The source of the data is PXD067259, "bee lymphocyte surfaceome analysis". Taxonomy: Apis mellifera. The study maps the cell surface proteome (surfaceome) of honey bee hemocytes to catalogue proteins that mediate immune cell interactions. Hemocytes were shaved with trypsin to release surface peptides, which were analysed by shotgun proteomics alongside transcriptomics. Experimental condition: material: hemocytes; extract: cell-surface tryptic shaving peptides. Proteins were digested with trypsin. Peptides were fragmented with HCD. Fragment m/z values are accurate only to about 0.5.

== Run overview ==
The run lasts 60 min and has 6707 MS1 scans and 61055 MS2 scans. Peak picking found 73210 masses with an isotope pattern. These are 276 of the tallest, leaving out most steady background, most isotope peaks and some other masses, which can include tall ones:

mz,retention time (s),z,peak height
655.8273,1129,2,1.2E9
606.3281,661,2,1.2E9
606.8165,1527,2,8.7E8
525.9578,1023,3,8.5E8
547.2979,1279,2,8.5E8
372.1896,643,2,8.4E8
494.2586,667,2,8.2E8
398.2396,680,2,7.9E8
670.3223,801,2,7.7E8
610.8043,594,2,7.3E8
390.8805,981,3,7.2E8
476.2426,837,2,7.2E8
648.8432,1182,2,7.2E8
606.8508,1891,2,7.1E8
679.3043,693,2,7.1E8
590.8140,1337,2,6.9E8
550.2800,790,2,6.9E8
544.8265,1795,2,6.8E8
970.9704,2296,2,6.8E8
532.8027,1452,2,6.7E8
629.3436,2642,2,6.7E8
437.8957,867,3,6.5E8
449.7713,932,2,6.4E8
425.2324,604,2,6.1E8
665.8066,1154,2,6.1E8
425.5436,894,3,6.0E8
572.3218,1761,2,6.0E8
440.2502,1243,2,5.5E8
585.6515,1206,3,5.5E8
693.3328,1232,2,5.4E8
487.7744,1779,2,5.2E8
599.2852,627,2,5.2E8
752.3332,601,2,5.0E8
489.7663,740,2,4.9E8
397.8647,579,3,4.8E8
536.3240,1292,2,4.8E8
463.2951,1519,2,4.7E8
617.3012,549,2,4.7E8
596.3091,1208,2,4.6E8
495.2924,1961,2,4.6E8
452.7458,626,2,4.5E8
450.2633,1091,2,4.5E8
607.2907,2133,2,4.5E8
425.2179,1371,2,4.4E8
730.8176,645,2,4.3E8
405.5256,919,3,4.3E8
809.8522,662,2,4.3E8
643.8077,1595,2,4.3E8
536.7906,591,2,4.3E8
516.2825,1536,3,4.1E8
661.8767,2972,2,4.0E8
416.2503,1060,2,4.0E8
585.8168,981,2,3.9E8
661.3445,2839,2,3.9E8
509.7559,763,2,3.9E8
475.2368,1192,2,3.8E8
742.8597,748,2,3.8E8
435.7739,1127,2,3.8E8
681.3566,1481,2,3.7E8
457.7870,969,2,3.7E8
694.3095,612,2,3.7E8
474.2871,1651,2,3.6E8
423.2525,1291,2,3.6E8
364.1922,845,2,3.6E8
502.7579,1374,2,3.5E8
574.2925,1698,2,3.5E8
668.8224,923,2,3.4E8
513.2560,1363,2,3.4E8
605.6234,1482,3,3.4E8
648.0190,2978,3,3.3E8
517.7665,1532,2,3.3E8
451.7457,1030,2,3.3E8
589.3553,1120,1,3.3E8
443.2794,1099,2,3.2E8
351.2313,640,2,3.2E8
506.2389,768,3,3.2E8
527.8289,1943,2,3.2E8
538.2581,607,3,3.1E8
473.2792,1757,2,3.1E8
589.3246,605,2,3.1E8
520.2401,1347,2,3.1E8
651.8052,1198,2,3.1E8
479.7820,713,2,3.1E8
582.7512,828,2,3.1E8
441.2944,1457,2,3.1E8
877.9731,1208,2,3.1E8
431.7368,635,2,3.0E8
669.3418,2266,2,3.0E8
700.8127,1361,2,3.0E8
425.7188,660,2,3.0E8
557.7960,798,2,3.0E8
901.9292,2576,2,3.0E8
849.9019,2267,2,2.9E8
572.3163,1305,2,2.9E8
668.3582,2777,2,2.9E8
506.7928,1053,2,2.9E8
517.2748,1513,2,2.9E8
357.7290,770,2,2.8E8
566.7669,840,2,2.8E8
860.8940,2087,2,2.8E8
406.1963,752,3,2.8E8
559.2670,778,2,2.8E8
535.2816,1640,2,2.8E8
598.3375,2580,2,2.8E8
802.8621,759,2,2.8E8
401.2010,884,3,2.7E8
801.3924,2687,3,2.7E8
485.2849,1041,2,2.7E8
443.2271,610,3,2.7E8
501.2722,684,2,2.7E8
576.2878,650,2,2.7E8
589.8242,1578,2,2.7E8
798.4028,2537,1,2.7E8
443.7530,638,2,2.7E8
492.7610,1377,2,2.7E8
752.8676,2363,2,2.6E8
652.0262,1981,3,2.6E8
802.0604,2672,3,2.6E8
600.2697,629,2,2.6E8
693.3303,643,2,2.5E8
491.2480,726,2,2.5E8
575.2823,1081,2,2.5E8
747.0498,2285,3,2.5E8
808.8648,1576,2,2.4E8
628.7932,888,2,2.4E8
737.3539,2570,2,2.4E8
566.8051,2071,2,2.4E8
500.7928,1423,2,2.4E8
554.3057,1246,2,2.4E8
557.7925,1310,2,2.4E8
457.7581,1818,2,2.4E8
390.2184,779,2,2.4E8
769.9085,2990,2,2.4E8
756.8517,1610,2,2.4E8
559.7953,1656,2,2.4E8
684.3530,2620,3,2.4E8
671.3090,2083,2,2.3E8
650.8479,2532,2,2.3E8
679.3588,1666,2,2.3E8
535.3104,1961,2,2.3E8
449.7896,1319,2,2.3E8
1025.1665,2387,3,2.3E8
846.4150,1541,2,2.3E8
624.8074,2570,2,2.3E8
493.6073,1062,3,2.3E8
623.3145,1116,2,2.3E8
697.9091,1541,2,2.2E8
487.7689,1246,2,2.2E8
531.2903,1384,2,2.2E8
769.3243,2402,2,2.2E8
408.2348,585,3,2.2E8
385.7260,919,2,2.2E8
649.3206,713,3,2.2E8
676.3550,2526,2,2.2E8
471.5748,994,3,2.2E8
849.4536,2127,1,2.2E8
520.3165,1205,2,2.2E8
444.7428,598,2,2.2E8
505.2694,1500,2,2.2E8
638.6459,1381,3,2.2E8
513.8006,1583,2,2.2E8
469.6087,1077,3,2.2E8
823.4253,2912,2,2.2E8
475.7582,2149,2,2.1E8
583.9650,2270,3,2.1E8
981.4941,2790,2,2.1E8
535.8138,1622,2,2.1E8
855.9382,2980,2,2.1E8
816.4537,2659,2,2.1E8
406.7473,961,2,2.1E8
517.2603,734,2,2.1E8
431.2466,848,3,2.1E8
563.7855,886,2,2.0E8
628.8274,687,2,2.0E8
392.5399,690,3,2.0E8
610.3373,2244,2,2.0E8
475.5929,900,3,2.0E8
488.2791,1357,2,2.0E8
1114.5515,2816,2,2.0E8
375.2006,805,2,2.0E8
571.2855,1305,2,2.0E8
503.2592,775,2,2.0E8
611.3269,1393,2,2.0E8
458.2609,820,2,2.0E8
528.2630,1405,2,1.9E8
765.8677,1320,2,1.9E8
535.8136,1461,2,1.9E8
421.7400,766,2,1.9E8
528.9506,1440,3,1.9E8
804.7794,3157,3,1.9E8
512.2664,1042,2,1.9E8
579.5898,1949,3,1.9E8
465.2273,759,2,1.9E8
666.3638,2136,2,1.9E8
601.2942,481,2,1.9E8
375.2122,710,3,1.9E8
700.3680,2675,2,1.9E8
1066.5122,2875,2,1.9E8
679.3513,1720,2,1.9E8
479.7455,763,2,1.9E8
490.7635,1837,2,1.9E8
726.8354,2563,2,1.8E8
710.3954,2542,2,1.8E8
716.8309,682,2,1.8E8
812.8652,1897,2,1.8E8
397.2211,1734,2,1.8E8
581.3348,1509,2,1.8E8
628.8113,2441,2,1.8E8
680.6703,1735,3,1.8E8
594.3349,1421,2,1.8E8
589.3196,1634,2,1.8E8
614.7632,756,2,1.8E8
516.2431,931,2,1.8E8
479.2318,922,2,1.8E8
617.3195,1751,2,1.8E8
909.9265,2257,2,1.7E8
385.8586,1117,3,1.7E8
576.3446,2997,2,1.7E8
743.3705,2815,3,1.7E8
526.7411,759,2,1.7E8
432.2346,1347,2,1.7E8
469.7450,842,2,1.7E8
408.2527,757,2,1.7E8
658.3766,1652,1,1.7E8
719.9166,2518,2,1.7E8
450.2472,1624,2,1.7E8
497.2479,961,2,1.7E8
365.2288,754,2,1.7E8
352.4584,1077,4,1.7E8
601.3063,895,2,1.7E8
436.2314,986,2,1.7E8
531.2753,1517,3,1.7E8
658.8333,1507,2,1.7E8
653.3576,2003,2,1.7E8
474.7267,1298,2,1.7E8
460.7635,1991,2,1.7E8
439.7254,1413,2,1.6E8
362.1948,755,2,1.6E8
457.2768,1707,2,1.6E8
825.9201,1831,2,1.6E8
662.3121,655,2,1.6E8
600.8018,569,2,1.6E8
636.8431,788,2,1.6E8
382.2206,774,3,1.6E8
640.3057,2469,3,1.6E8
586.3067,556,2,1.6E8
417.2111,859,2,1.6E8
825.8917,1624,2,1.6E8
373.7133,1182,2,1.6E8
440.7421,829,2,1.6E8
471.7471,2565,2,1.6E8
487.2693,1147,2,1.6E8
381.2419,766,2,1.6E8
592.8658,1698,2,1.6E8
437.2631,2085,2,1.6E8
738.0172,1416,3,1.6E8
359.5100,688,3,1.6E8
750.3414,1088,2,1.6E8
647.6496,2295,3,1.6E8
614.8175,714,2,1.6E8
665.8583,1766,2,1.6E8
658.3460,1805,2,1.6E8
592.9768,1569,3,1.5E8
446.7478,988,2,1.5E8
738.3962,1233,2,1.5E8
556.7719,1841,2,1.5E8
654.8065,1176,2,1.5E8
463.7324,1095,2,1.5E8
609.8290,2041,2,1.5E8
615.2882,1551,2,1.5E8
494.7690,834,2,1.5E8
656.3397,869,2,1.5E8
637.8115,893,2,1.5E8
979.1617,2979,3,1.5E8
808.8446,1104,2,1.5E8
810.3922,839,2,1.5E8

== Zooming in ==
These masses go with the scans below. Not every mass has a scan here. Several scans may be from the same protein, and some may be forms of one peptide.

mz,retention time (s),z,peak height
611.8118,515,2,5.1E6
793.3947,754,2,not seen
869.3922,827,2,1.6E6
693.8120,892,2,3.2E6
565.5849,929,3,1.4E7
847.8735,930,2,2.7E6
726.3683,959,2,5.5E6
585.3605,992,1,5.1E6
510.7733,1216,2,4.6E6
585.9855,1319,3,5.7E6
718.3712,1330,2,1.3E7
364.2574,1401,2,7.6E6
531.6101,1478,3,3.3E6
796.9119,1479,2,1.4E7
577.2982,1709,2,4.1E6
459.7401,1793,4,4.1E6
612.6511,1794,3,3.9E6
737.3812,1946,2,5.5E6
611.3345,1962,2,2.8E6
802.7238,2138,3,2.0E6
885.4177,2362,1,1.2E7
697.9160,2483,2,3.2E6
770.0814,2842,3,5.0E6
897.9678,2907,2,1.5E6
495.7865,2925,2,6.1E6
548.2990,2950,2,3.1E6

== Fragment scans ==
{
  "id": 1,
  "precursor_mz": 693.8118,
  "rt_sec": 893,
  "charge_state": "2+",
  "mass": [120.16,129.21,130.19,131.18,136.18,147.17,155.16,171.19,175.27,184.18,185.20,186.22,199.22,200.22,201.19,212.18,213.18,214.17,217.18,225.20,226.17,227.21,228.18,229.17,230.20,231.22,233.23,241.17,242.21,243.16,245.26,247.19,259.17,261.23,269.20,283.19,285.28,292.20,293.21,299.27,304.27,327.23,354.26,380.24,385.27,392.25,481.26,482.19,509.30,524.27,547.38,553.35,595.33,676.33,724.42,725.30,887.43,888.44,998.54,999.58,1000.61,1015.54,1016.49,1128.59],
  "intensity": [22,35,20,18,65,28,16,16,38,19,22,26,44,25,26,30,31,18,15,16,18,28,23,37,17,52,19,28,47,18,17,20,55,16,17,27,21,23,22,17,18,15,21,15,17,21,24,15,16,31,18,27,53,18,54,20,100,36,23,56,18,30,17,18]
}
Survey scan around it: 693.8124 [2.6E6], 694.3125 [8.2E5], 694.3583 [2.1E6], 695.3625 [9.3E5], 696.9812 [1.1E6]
Suggested sequence: EELQYEAGYER [confident]
Annotation: 887.43 = y7, 136.18 = immonium Y, 259.17 = b2, 724.42 = y6, 595.33 = y5, 231.22 = a2, 175.27 = y1, 888.44 = y7 M+1, 524.27 = y4, 1015.54 = y8, 241.17 = b2-H2O, 354.26 = b3-H2O, 725.30 = y6 M+1, 304.27 = y2, 1128.59 = y9, 1016.49 = y8 M+1

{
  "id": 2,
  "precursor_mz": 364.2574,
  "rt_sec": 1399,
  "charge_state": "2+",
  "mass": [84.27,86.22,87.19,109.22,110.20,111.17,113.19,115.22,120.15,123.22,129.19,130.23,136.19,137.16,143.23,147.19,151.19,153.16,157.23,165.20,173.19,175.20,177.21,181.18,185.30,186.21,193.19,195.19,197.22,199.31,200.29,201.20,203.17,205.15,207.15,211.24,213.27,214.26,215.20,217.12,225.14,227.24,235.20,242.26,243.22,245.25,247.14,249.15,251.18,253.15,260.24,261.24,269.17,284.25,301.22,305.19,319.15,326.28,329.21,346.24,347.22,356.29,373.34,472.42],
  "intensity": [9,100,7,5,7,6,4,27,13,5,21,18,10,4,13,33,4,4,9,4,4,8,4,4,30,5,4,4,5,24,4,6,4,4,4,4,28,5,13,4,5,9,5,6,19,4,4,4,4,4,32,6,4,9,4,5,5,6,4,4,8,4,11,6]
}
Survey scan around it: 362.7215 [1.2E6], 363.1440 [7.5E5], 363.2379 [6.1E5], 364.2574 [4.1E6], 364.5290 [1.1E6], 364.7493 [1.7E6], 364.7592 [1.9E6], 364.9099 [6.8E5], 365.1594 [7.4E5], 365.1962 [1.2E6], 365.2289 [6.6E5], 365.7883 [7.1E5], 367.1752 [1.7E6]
Suggested sequence: AALVILK [confident]
Annotation: 86.22 = immonium L/I, 147.19 = y1, 260.24 = y2, 115.22 = a2, 129.19 = y1-H2O, 243.22 = y2-NH3, 143.23 = b2, 373.34 = y3, 472.42 = y4

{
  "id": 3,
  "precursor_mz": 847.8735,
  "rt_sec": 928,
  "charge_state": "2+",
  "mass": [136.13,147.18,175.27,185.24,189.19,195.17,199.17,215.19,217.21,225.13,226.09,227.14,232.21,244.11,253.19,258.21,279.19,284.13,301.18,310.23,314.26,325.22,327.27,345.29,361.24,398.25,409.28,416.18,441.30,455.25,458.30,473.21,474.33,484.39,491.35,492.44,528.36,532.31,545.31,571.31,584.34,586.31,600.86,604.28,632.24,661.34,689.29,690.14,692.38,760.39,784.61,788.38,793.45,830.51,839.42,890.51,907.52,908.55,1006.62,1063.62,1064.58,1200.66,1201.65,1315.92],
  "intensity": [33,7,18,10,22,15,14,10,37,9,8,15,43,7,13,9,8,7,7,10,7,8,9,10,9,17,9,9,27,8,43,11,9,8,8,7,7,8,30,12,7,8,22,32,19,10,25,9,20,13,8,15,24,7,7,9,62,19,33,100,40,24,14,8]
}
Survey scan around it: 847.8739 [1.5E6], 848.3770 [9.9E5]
Suggested sequence: SEYDHGVNTFSPEGR [confident]
Annotation: 1063.62 = y10, 907.52 = y8, 458.30 = y4, 232.21 = y2, 1064.58 = y10 M+1, 217.21 = b2, 1006.62 = y9, 136.13 = immonium Y, 604.28 = a5, 545.31 = y5, 441.30 = y4-NH3, 689.29 = b6, 793.45 = y7, 1200.66 = y11, 600.86 = y11(2+), 189.19 = a2, 692.38 = y6, 632.24 = b5, 908.55 = y8 M+1, 175.27 = y1, 788.38 = b7, 1201.65 = y11 M+1, 199.17 = b2-H2O, 760.39 = a7, 215.19 = y2-NH3, 661.34 = a6, 890.51 = y8-NH3, 690.14 = b6 M+1, 361.24 = y3, 532.31 = y10(2+), 528.36 = y5-NH3

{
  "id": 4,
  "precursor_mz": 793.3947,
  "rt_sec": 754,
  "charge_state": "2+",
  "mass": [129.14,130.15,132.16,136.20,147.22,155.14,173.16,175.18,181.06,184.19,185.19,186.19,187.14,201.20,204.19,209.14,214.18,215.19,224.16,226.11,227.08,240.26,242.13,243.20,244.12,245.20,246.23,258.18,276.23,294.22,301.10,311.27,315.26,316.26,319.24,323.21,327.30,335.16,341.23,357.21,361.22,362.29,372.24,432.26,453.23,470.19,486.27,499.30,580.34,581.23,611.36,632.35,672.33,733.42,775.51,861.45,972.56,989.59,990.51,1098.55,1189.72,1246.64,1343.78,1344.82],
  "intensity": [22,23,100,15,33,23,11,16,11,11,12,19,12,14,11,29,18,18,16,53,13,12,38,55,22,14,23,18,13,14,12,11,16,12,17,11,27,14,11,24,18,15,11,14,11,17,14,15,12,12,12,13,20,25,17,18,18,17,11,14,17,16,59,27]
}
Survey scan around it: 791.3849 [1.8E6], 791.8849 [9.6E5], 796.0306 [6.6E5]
Suggested sequence: NQPGSIQQTEQEVK [confident]
Annotation: 1343.78 = y12, 243.20 = b2, 226.11 = b2-NH3, 147.22 = y1, 1344.82 = y12 M+1, 733.42 = y6, 130.15 = y1-NH3, 246.23 = y2, 129.14 = y1-H2O, 215.19 = a2, 861.45 = y7, 972.56 = y8-NH3, 989.59 = y8, 1189.72 = y10, 1246.64 = y11, 632.35 = y5, 580.34 = b6-NH3, 990.51 = y8 M+1, 323.21 = b3-NH3

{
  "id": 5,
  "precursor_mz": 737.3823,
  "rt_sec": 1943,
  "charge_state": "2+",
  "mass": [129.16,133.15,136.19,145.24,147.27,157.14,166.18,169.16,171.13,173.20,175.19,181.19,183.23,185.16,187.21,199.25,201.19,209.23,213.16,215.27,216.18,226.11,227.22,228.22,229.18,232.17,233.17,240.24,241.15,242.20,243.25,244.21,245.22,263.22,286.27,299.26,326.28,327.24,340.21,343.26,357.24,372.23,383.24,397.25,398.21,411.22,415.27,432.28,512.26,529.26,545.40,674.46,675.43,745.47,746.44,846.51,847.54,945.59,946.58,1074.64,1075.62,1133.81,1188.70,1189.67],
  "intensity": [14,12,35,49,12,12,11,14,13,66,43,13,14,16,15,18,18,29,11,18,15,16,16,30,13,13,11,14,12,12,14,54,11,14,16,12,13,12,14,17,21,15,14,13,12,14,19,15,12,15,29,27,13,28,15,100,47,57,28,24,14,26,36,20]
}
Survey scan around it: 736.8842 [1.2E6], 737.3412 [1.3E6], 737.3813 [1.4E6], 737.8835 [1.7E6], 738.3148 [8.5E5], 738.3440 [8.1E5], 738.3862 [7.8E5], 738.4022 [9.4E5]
Suggested sequence: TALNEVTAELQER [confident]
Annotation: 846.51 = y7, 173.20 = b2, 945.59 = y8, 145.24 = a2, 847.54 = y7 M+1, 175.19 = y1, 1188.70 = y10, 545.40 = y4, 745.47 = y6, 946.58 = y8 M+1, 674.46 = y5, 1074.64 = y9, 1189.67 = y10 M+1, 286.27 = b3, 432.28 = y3, 529.26 = b5, 372.23 = a4, 746.44 = y6 M+1, 383.24 = b4-NH3, 1075.62 = y9 M+1, 675.43 = y5 M+1, 157.14 = y1-H2O, 512.26 = b5-NH3

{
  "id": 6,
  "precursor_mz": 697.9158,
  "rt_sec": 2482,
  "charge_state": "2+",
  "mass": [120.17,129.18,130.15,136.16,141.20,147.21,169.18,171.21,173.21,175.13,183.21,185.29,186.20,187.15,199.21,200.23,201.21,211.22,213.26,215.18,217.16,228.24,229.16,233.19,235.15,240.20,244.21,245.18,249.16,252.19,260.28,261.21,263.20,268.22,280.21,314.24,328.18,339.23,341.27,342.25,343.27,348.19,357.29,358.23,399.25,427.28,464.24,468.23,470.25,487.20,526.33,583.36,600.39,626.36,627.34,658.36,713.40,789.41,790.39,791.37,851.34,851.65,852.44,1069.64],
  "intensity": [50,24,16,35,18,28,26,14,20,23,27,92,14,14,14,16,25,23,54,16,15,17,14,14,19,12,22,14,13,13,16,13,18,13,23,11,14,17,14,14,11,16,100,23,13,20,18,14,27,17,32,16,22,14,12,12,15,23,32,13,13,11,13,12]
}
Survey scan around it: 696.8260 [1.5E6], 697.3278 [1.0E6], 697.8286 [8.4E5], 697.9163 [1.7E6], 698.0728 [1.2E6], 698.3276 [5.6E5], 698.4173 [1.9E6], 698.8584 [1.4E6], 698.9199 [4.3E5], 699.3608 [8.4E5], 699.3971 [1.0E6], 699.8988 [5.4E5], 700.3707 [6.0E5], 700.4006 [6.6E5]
Suggested sequence: VIINEQDIIPLK [confident]
Annotation: 357.29 = y3, 185.29 = a2, 213.26 = b2, 526.33 = y9-H2O(2+), 147.21 = y1, 470.25 = y4, 129.18 = y1-H2O, 358.23 = y3 M+1, 339.23 = y3-H2O, 583.36 = y5, 260.28 = y2, 1069.64 = y9

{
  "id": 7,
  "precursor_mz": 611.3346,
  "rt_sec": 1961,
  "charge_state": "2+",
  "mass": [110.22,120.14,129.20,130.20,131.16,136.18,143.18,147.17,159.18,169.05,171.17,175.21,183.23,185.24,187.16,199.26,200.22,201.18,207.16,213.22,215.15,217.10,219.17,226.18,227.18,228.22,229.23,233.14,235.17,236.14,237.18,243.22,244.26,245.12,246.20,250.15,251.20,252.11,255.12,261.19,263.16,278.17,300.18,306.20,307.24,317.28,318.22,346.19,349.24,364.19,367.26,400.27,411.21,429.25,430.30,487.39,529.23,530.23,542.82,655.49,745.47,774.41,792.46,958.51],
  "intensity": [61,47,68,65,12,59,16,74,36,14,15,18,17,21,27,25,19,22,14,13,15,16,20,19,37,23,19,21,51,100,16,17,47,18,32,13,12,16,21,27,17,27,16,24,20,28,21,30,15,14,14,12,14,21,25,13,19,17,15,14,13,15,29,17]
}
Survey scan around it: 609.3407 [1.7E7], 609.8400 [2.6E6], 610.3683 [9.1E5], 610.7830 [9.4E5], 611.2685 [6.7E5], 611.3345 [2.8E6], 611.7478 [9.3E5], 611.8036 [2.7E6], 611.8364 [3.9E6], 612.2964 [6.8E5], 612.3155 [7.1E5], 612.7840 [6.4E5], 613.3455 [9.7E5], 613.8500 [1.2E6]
Suggested sequence: HPELWEIAVK [confident]
Annotation: 147.17 = y1, 129.20 = y1-H2O, 235.17 = b2, 159.18 = immonium W, 246.20 = y2, 346.19 = b3-H2O, 792.46 = b6, 317.28 = y3, 430.30 = y4, 958.51 = b8-H2O, 217.10 = b2-H2O, 774.41 = b6-H2O, 542.82 = y9(2+), 207.16 = a2, 364.19 = b3, 745.47 = y6

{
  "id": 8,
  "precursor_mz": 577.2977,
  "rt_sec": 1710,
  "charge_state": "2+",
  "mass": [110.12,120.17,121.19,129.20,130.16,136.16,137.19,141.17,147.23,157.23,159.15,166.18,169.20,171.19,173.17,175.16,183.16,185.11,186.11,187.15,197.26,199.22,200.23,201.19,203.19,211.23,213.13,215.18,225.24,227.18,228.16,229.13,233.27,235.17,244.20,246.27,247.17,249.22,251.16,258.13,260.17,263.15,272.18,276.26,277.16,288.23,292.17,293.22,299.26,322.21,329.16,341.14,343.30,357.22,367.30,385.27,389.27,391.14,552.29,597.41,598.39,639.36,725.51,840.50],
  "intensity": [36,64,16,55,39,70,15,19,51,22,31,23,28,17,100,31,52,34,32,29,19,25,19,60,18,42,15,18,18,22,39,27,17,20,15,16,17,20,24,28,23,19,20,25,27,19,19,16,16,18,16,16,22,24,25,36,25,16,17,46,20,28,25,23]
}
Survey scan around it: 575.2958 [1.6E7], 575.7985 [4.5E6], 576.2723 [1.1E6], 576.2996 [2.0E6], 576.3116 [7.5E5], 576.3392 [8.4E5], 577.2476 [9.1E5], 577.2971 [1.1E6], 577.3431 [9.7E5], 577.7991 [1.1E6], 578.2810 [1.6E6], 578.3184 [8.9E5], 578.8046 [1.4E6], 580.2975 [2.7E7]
Suggested sequence: LNTWSYLEK [confident]
Annotation: 136.16 = immonium Y, 129.20 = y1-H2O, 147.23 = y1, 211.23 = b2-NH3, 228.16 = b2, 159.15 = immonium W, 639.36 = y5, 276.26 = y2, 389.27 = y3, 552.29 = y4, 329.16 = b3

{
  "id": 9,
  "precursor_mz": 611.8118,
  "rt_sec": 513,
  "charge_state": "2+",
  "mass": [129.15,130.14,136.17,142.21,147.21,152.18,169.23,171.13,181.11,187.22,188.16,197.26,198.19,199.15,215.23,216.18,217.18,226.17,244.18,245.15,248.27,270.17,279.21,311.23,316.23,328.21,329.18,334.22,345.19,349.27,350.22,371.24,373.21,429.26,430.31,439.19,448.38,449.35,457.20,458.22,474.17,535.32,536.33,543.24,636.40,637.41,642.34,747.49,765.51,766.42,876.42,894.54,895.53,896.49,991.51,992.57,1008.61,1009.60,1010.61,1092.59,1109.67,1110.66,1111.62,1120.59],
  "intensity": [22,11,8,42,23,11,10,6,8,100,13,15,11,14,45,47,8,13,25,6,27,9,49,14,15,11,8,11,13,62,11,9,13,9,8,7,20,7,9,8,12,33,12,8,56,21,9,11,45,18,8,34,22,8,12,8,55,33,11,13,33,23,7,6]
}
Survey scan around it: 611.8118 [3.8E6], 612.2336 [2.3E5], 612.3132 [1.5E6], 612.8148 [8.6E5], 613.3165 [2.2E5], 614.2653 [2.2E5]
Suggested sequence: ITNEETSVTTK [confident]
Annotation: 187.22 = a2, 349.27 = y3, 636.40 = y6, 1008.61 = y9, 215.23 = b2, 765.51 = y7, 894.54 = y8, 535.32 = y5, 1009.60 = y9 M+1, 1109.67 = y10, 248.27 = y2, 147.21 = y1, 1110.66 = y10 M+1, 129.15 = y1-H2O, 895.53 = y8 M+1, 637.41 = y6 M+1, 448.38 = y4, 766.42 = y7 M+1, 197.26 = b2-H2O, 311.23 = b3-H2O, 1092.59 = y10-NH3, 991.51 = y9-NH3, 536.33 = y5 M+1, 747.49 = y7-H2O or a7, 350.22 = y3 M+1, 992.57 = y9-NH3 M+1, 876.42 = y8-H2O, 449.35 = y4 M+1

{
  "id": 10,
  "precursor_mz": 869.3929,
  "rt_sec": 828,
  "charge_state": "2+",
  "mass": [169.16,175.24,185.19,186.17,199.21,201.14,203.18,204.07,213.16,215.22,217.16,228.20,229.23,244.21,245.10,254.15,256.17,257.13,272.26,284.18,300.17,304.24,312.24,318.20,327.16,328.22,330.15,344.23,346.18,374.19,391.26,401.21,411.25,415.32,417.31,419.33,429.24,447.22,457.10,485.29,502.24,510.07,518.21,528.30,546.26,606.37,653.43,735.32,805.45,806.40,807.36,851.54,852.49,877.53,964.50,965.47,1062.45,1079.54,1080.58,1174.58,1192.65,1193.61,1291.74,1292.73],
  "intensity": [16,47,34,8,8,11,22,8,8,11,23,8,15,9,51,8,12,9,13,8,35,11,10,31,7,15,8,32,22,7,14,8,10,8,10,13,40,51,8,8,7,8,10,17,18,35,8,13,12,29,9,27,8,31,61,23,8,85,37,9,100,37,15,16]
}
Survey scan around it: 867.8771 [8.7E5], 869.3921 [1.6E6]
Suggested sequence: TTDEVIDSAAESQSER [confident]
Annotation: 1192.65 = y11, 1079.54 = y10, 964.50 = y9, 447.22 = b4, 175.24 = y1, 429.24 = b4-H2O, 1193.61 = y11 M+1, 1080.58 = y10 M+1, 606.37 = y5, 300.17 = b3-H2O, 185.19 = b2-H2O, 877.53 = y8, 318.20 = b3, 806.40 = y7, 965.47 = y9 M+1, 203.18 = b2, 546.26 = b5, 528.30 = b5-H2O, 1291.74 = y12, 391.26 = y3, 735.32 = y6, 419.33 = a4, 304.24 = y2, 807.36 = y7 M+1, 1174.58 = y11-H2O, 502.24 = y4-NH3, 374.19 = y3-NH3

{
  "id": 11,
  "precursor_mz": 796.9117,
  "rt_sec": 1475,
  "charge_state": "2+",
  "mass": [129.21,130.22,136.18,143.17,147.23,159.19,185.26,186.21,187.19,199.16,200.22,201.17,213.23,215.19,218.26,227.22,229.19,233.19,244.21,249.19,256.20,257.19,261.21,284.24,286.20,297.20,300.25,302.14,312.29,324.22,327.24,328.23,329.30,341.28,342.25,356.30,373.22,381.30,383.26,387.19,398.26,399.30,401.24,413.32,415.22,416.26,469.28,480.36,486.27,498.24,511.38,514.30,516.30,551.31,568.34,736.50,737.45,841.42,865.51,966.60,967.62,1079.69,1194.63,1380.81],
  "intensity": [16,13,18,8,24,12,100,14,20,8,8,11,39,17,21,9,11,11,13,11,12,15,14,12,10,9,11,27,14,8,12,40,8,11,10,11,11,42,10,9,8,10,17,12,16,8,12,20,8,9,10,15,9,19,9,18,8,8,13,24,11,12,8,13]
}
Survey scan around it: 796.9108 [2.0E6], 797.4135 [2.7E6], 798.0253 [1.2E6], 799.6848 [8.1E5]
Suggested sequence: IVDADLTEGQAVYAK [confident]
Annotation: 185.26 = a2, 381.30 = y3, 328.23 = b3, 213.23 = b2, 147.23 = y1, 966.60 = y9, 218.26 = y2, 480.36 = y4, 551.31 = y5, 736.50 = y7, 136.18 = immonium Y, 129.21 = y1-H2O, 514.30 = b5, 865.51 = y8, 1380.81 = y13, 1079.69 = y10, 201.17 = y2-NH3, 300.25 = a3, 967.62 = y9 M+1, 399.30 = b4, 737.45 = y7 M+1, 486.27 = a5, 1194.63 = y11

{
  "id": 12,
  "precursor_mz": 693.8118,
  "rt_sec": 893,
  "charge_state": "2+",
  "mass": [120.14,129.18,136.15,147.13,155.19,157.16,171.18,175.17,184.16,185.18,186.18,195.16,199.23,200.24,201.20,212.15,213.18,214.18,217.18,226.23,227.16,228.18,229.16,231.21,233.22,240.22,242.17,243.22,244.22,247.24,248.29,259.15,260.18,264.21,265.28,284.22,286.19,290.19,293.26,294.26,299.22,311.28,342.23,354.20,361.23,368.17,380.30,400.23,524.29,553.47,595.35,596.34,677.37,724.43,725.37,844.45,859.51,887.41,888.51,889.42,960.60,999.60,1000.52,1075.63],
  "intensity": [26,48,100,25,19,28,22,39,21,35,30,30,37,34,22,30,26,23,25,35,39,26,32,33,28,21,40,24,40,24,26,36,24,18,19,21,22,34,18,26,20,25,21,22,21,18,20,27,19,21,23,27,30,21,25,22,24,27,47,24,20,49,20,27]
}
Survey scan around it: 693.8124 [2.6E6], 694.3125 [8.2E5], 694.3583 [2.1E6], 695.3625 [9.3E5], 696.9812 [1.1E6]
The same precursor as scan 1 and at about the same time. The peaks in common include that scan's b2, y1, y4, y5, y6 and y7.
Suggested sequence: EELQYEAGYER [fairly confident]
Annotation: 136.15 = immonium Y, 175.17 = y1, 259.15 = b2, 231.21 = a2, 157.16 = y1-H2O, 887.41 = y7, 595.35 = y5, 354.20 = b3-H2O, 286.19 = y2-H2O, 724.43 = y6, 524.29 = y4

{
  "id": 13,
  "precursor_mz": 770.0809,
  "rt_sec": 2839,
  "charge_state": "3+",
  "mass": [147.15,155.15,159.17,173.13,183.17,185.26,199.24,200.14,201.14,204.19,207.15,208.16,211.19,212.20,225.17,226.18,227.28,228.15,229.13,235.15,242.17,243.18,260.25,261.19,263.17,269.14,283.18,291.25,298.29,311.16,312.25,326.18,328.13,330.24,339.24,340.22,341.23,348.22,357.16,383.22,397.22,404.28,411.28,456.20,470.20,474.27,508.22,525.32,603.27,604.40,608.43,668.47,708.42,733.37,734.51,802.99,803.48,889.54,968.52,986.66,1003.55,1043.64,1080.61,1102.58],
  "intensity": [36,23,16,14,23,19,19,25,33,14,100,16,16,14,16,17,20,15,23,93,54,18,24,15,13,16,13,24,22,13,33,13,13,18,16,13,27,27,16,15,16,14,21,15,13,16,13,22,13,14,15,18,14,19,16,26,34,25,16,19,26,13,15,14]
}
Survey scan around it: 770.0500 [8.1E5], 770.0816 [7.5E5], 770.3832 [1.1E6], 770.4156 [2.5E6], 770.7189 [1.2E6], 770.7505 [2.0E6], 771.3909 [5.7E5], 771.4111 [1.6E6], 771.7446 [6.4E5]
Suggested sequence: SFLQVEPGNQQVQHLETLIK [confident]
Annotation: 207.15 = a2, 235.15 = b2, 242.17 = y2-H2O, 147.15 = y1, 348.22 = b3, 802.99 = y14(2+), 260.25 = y2, 330.24 = b3-H2O, 474.27 = y4, 968.52 = b17(2+), 1080.61 = y9, 603.27 = y5

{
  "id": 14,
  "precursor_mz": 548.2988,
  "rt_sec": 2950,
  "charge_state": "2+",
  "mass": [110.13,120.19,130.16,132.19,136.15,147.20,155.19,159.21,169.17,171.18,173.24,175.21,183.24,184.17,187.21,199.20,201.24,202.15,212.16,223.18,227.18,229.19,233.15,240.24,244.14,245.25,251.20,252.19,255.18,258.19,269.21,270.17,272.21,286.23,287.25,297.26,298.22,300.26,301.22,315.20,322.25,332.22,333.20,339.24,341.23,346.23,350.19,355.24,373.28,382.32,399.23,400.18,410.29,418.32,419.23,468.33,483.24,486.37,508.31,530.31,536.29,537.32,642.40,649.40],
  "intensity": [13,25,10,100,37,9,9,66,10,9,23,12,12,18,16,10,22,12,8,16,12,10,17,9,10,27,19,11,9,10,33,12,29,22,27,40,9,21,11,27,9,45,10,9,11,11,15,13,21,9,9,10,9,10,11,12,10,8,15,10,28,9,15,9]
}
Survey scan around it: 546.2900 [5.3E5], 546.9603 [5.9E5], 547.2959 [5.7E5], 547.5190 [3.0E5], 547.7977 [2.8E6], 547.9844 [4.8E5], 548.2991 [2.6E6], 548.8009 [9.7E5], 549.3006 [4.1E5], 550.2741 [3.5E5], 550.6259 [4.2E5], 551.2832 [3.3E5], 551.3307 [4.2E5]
Suggested sequence: ASSTVHLQPR [doubtful]; or RNQRGGGPPR isolated at M+1 [doubtful]
Annotation for the first candidate: 159.21 = b2, 272.21 = y2, 110.13 = immonium H, 175.21 = y1, 400.18 = y3

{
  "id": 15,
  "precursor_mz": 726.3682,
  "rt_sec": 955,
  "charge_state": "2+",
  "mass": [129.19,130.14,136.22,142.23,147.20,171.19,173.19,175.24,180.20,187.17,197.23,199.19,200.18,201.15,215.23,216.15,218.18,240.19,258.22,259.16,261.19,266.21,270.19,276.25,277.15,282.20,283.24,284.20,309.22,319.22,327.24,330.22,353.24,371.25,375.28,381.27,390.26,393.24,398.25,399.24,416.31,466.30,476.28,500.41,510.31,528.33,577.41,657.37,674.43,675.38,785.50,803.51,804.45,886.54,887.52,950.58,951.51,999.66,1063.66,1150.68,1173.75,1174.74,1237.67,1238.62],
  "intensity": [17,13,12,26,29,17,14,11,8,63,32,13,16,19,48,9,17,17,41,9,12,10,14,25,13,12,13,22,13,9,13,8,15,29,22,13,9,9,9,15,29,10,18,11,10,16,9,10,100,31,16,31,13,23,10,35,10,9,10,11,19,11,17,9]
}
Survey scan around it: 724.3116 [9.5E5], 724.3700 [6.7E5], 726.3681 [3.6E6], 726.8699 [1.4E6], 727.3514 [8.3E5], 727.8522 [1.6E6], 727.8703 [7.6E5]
Suggested sequence: ITSSLM(ox)EPTTVEK [confident]
Annotation: 674.43 = y6, 187.17 = a2, 215.23 = b2, 258.22 = y2-H2O, 950.58 = y8, 197.23 = b2-H2O, 803.51 = y7, 675.38 = y6 M+1, 371.25 = b4-H2O, 147.20 = y1, 276.25 = y2, 375.28 = y3, 284.20 = b3-H2O, 476.28 = y4, 129.19 = y1-H2O, 1237.67 = y11, 785.50 = y7-H2O, 804.45 = y7 M+1, 1150.68 = y10, 951.51 = y8 M+1, 1063.66 = y9, 1238.62 = y11 M+1, 577.41 = y5

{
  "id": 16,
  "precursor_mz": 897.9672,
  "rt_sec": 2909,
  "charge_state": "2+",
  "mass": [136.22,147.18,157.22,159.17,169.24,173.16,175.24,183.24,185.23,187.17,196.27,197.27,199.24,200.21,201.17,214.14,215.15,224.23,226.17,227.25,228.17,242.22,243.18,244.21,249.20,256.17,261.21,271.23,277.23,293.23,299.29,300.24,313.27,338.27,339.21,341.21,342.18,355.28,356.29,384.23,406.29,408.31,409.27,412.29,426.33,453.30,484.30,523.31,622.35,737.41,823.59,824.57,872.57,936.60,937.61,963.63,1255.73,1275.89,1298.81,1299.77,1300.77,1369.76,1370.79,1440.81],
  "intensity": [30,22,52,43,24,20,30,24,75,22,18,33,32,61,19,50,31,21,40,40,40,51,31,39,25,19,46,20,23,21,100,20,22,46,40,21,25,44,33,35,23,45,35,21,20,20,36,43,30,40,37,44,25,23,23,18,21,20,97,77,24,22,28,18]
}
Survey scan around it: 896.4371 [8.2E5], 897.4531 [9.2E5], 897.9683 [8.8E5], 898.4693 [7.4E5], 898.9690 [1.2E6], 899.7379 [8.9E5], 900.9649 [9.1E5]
Suggested sequence: ALNIQYELIDVDFNK [confident]
Annotation: 299.29 = b3, 185.23 = b2, 157.22 = a2, 261.21 = y2, 408.31 = y3, 523.31 = y4, 737.41 = y6, 622.35 = y5, 136.22 = immonium Y, 1370.79 = b12-NH3, 147.18 = y1, 1369.76 = b12-H2O, 1255.73 = y10, 412.29 = b4, 271.23 = a3, 963.63 = y8

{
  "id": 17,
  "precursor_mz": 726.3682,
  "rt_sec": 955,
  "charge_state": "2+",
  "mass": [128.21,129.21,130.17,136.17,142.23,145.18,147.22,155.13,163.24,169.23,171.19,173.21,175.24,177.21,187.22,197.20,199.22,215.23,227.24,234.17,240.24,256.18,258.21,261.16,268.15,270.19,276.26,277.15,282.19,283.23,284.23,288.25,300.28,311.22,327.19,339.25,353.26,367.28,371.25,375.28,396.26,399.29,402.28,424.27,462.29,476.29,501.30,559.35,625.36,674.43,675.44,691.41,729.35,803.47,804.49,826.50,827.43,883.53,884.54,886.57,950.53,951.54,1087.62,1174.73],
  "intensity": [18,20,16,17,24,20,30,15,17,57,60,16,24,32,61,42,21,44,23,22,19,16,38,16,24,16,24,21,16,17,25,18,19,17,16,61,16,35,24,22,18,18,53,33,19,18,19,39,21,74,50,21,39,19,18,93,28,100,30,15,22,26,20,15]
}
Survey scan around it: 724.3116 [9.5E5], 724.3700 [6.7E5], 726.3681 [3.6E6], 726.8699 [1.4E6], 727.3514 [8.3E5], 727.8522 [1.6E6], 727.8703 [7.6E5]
Same precursor as scan 15 and at about the same time. Shared peaks include that scan's b2, y1, y2, y3, y4, y6, y7 and y8.
Suggested sequence: ITSSLM(ox)EPTTVEK [confident]
Annotation: 674.43 = y6, 187.22 = a2, 402.28 = y7(2+), 215.23 = b2, 197.20 = b2-H2O, 147.22 = y1, 284.23 = b3-H2O, 371.25 = b4-H2O, 276.26 = y2, 375.28 = y3, 950.53 = y8, 129.21 = y1-H2O, 803.47 = y7, 476.29 = y4

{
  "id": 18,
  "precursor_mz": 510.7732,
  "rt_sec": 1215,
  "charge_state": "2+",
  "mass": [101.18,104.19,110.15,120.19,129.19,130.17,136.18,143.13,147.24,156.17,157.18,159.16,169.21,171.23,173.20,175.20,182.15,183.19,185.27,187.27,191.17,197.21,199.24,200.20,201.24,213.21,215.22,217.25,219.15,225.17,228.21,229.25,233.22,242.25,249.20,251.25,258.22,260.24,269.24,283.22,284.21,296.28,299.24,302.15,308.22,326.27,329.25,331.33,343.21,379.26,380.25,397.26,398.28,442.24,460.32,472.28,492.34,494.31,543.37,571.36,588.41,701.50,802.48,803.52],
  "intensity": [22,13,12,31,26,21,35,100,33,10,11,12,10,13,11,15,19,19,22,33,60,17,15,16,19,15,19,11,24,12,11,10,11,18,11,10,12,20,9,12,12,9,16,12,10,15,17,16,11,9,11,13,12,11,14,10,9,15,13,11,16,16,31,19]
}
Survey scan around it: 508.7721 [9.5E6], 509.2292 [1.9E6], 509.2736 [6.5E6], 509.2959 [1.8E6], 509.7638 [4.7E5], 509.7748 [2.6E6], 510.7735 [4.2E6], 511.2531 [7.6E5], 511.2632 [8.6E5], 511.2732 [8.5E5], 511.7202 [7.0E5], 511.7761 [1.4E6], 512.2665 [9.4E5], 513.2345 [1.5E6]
Suggested sequence: SMTLQEAIK [confident]
Annotation: 191.17 = a2, 147.24 = y1, 802.48 = y7, 129.19 = y1-H2O, 219.15 = b2, 260.24 = y2, 803.52 = y7 M+1, 242.25 = y2-H2O, 588.41 = y5, 331.33 = y3, 701.50 = y6, 460.32 = y4, 104.19 = immonium M, 302.15 = b3-H2O, 571.36 = y5-NH3

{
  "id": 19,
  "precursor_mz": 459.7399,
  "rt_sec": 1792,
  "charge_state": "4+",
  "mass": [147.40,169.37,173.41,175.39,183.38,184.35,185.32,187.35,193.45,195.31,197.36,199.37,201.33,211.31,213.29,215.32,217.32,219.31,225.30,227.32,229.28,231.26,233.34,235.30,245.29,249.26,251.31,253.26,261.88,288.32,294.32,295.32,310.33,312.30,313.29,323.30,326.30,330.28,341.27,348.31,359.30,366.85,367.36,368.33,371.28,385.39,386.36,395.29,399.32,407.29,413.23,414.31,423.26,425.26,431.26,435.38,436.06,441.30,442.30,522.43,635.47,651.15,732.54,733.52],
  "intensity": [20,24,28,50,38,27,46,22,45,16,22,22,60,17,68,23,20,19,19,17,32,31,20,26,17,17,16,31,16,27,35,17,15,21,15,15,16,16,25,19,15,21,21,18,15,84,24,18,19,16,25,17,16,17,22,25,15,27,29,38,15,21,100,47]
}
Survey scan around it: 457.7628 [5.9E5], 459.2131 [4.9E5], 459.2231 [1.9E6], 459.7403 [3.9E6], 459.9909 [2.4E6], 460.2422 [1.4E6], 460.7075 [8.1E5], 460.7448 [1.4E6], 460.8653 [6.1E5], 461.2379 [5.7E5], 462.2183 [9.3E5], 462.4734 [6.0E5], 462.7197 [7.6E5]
Suggested sequence: NPPDLSDIDHPIHPIR [fairly confident]
Annotation: 732.54 = y6, 385.39 = y3, 175.39 = y1, 733.52 = y6 M+1, 193.45 = y3(2+), 522.43 = y4, 288.32 = y2, 386.36 = y3 M+1, 366.85 = y6(2+) or y9(3+), 407.29 = b4-NH3, 635.47 = y5

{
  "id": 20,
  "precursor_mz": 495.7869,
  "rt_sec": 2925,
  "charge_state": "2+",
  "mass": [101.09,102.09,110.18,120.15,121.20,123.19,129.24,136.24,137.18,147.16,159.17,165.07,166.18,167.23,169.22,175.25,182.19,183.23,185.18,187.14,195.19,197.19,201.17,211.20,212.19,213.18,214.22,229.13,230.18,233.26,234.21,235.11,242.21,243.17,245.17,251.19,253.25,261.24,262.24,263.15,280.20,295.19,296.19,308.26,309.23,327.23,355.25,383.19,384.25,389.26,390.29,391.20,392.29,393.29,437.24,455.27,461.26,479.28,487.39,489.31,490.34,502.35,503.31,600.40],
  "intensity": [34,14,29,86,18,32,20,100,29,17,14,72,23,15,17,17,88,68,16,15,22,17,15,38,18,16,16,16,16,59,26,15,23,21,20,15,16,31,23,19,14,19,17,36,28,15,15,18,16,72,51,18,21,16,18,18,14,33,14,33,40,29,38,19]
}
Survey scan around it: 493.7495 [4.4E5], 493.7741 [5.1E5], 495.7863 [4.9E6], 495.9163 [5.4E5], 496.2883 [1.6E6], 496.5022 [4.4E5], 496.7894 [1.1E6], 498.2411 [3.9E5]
Suggested sequence: none found

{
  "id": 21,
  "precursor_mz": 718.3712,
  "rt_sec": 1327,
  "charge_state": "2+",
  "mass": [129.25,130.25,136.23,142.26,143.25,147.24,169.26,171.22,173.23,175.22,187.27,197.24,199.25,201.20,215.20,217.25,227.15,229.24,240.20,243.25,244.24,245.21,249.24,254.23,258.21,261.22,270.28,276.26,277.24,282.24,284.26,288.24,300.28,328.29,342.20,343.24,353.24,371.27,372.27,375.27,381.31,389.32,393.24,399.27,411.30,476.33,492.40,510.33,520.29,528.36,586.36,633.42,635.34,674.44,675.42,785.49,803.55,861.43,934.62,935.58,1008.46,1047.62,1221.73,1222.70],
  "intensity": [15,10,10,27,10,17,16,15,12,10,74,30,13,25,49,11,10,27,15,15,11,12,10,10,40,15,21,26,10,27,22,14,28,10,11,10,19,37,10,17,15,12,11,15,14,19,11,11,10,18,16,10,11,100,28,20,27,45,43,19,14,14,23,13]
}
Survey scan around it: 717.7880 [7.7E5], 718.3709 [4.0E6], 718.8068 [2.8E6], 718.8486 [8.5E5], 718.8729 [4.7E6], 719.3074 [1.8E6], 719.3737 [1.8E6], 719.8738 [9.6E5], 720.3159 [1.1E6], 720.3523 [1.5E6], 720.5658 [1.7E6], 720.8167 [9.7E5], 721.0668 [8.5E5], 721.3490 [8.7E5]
Relative to scan 15, this peptide measures about 15.99 Da lighter. Recurring here: scan 15's b2, y1, y2, y3, y4, y6 and y7. Shifted by that mass: scan 15's y8 to 934.62, y9 to 1047.62, y11 to 1221.73.
Suggested sequence: ITSSLMEPTTVEK [confident]
Annotation: 674.44 = y6, 187.27 = a2, 215.20 = b2, 934.62 = y8, 258.21 = y2-H2O, 371.27 = b4-H2O, 197.24 = b2-H2O, 675.42 = y6 M+1, 803.55 = y7, 276.26 = y2, 1221.73 = y11, 284.26 = b3-H2O, 785.49 = y7-H2O, 935.58 = y8 M+1, 476.33 = y4, 147.24 = y1, 375.27 = y3, 129.25 = y1-H2O, 1047.62 = y9, 1222.70 = y11 M+1, 389.32 = b4, 372.27 = b4-H2O M+1, 633.42 = b6

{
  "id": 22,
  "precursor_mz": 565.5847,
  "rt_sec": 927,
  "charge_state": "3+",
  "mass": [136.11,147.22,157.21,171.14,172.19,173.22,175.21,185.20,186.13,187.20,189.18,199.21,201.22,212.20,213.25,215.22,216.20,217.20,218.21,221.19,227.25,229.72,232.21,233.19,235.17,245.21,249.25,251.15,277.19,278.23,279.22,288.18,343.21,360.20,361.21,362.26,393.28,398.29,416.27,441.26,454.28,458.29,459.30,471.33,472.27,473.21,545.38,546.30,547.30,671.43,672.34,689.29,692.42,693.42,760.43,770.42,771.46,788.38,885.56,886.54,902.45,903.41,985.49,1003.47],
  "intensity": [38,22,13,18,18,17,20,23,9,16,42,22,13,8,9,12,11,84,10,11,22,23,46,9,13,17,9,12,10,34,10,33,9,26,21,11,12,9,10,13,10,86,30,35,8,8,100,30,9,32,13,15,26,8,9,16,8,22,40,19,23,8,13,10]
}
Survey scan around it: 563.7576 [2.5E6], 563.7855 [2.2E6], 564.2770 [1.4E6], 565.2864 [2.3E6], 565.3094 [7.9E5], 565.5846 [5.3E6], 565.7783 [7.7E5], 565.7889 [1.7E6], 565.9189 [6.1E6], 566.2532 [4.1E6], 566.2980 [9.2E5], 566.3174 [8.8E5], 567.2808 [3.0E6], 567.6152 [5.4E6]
The same neutral mass as scan 3, at another charge and at about the same time. Shared peaks include scan 3's b6, b7, y1, y2, y3, y4, y5 and y6.
Suggested sequence: SEYDHGVNTFSPEGR [confident]
Annotation: 545.38 = y5, 458.29 = y4, 217.20 = b2, 232.21 = y2, 189.18 = a2, 136.11 = immonium Y, 546.30 = y5 M+1, 459.30 = y4 M+1, 692.42 = y6, 229.72 = y4(2+), 902.45 = b8, 788.38 = b7, 361.21 = y3, 175.21 = y1, 770.42 = b7-H2O, 689.29 = b6, 441.26 = y4-NH3, 985.49 = b9-H2O, 157.21 = y1-H2O, 215.22 = y2-NH3, 1003.47 = b9, 454.28 = y8(2+), 343.21 = y3-H2O, 693.42 = y6 M+1, 903.41 = b8 M+1, 771.46 = b7-H2O M+1

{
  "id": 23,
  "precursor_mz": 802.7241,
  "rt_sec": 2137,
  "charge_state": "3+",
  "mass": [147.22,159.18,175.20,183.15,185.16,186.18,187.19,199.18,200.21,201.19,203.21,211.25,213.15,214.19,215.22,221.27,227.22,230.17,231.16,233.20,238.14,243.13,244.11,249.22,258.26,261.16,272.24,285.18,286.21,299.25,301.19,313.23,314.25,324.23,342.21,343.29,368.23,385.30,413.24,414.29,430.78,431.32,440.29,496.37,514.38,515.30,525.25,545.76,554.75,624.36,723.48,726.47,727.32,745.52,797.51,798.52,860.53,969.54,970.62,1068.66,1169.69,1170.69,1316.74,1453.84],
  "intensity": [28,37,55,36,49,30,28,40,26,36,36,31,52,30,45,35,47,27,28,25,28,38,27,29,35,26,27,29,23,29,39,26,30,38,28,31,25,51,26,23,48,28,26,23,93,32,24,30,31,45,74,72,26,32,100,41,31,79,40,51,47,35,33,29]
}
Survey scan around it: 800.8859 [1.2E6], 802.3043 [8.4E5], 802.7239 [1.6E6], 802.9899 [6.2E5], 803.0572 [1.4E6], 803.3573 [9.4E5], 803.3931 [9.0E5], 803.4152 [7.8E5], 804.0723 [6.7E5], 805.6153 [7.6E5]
Suggested sequence: ETPPESNVVHFTVGDAPDEPIR [confident]
Annotation: 797.51 = y7, 514.38 = y4, 969.54 = y9, 726.47 = y6, 175.20 = y1, 213.15 = b2-H2O or b4(2+), 385.30 = y3, 1068.66 = y10, 1169.69 = y11, 798.52 = y7 M+1, 970.62 = y9 M+1, 203.21 = a2, 1170.69 = y11 M+1, 1316.74 = y12, 515.30 = y4 M+1, 1453.84 = y13, 231.16 = b2, 727.32 = y6 M+1, 368.23 = y3-NH3, 496.37 = y4-H2O

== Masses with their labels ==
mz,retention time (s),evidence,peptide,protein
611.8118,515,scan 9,ITNEETSVTTK,Very-long-chain 3-oxoacyl-CoA reductase (A0A7M7IIC0)
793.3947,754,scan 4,NQPGSIQQTEQEVK,Protein CASC3 (A0A7M7GAV7)
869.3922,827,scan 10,TTDEVIDSAAESQSER,Protein CASC3 (A0A7M7GAV7)
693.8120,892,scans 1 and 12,EELQYEAGYER,Stromal interaction molecule homolog isoform X1 (A0A7M7R8H4)
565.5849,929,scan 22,SEYDHGVNTFSPEGR,Proteasome subunit alpha type (A0A7M7ILI3)
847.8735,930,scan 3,SEYDHGVNTFSPEGR,Proteasome subunit alpha type (A0A7M7ILI3)
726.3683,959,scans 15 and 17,ITSSLM(ox)EPTTVEK,Proteasome subunit alpha type (A0A7M7ILI3)
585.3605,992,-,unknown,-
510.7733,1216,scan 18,SMTLQEAIK,Proteasome subunit alpha type (A0A7M7ILI3)
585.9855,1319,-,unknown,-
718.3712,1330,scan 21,ITSSLMEPTTVEK,Proteasome subunit alpha type (A0A7M7ILI3)
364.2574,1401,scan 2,AALVILK,Proteasome subunit alpha type (A0A7M7ILI3)
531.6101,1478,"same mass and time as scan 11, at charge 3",IVDADLTEGQAVYAK,Very-long-chain 3-oxoacyl-CoA reductase (A0A7M7IIC0)
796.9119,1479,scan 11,IVDADLTEGQAVYAK,Very-long-chain 3-oxoacyl-CoA reductase (A0A7M7IIC0)
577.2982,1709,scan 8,LNTWSYLEK,Glutathione S-transferase 1-1 (A0A7M7L334)
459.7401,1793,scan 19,NPPDLSDIDHPIHPIR,Glutathione S-transferase 1-1 (A0A7M7L334)
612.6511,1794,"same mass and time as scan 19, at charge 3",NPPDLSDIDHPIHPIR,Glutathione S-transferase 1-1 (A0A7M7L334)
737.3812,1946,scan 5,TALNEVTAELQER,Stromal interaction molecule homolog isoform X1 (A0A7M7R8H4)
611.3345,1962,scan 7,HPELWEIAVK,Glutathione S-transferase 1-1 (A0A7M7L334)
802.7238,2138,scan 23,ETPPESNVVHFTVGDAPDEPIR,Stromal interaction molecule homolog isoform X1 (A0A7M7R8H4)
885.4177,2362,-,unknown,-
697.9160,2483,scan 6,VIINEQDIIPLK,Protein CASC3 (A0A7M7GAV7)
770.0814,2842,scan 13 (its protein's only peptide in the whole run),SFLQVEPGNQQVQHLETLIK,Mitochondrial fission 1 protein (A0A7M7R7X8) (rests on one peptide)
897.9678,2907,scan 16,ALNIQYELIDVDFNK,Glutathione S-transferase 1-1 (A0A7M7L334)
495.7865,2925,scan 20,unknown,-
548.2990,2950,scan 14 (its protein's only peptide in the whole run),ASSTVHLQPR (only a guess),"Uncharacterized protein LOC551647 isoform X1 (A0A7M7R832), if the peptide is right (rests on one peptide)"

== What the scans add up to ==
- Scans 1, 5, 12 and 23: 3 peptides of Stromal interaction molecule homolog isoform X1 (411739, A0A7M7R8H4). These scans cover residues 121-131, 429-441 and 532-553 of its 687 residues.
- Scans 2, 3, 15, 17, 18, 21 and 22: 4 peptides of Proteasome subunit alpha type (551956, A0A7M7ILI3). These scans cover residues 6-20, 54-66 and 188-203 of its 242 residues.
- Scans 4, 6 and 10: 3 peptides of Protein CASC3 (100578879, A0A7M7GAV7). These scans cover residues 103-118, 682-695 and 775-786 of its 817 residues.
- Scans 7, 8, 16 and 19: 4 peptides of Glutathione S-transferase 1-1 (LOC725942, A0A7M7L334). These scans cover residues 21-35, 175-183, 192-201 and 212-227 of its 231 residues.
- Scans 9 and 11: 2 peptides of Very-long-chain 3-oxoacyl-CoA reductase (725258, A0A7M7IIC0). These scans cover residues 102-116 and 316-326 of its 326 residues.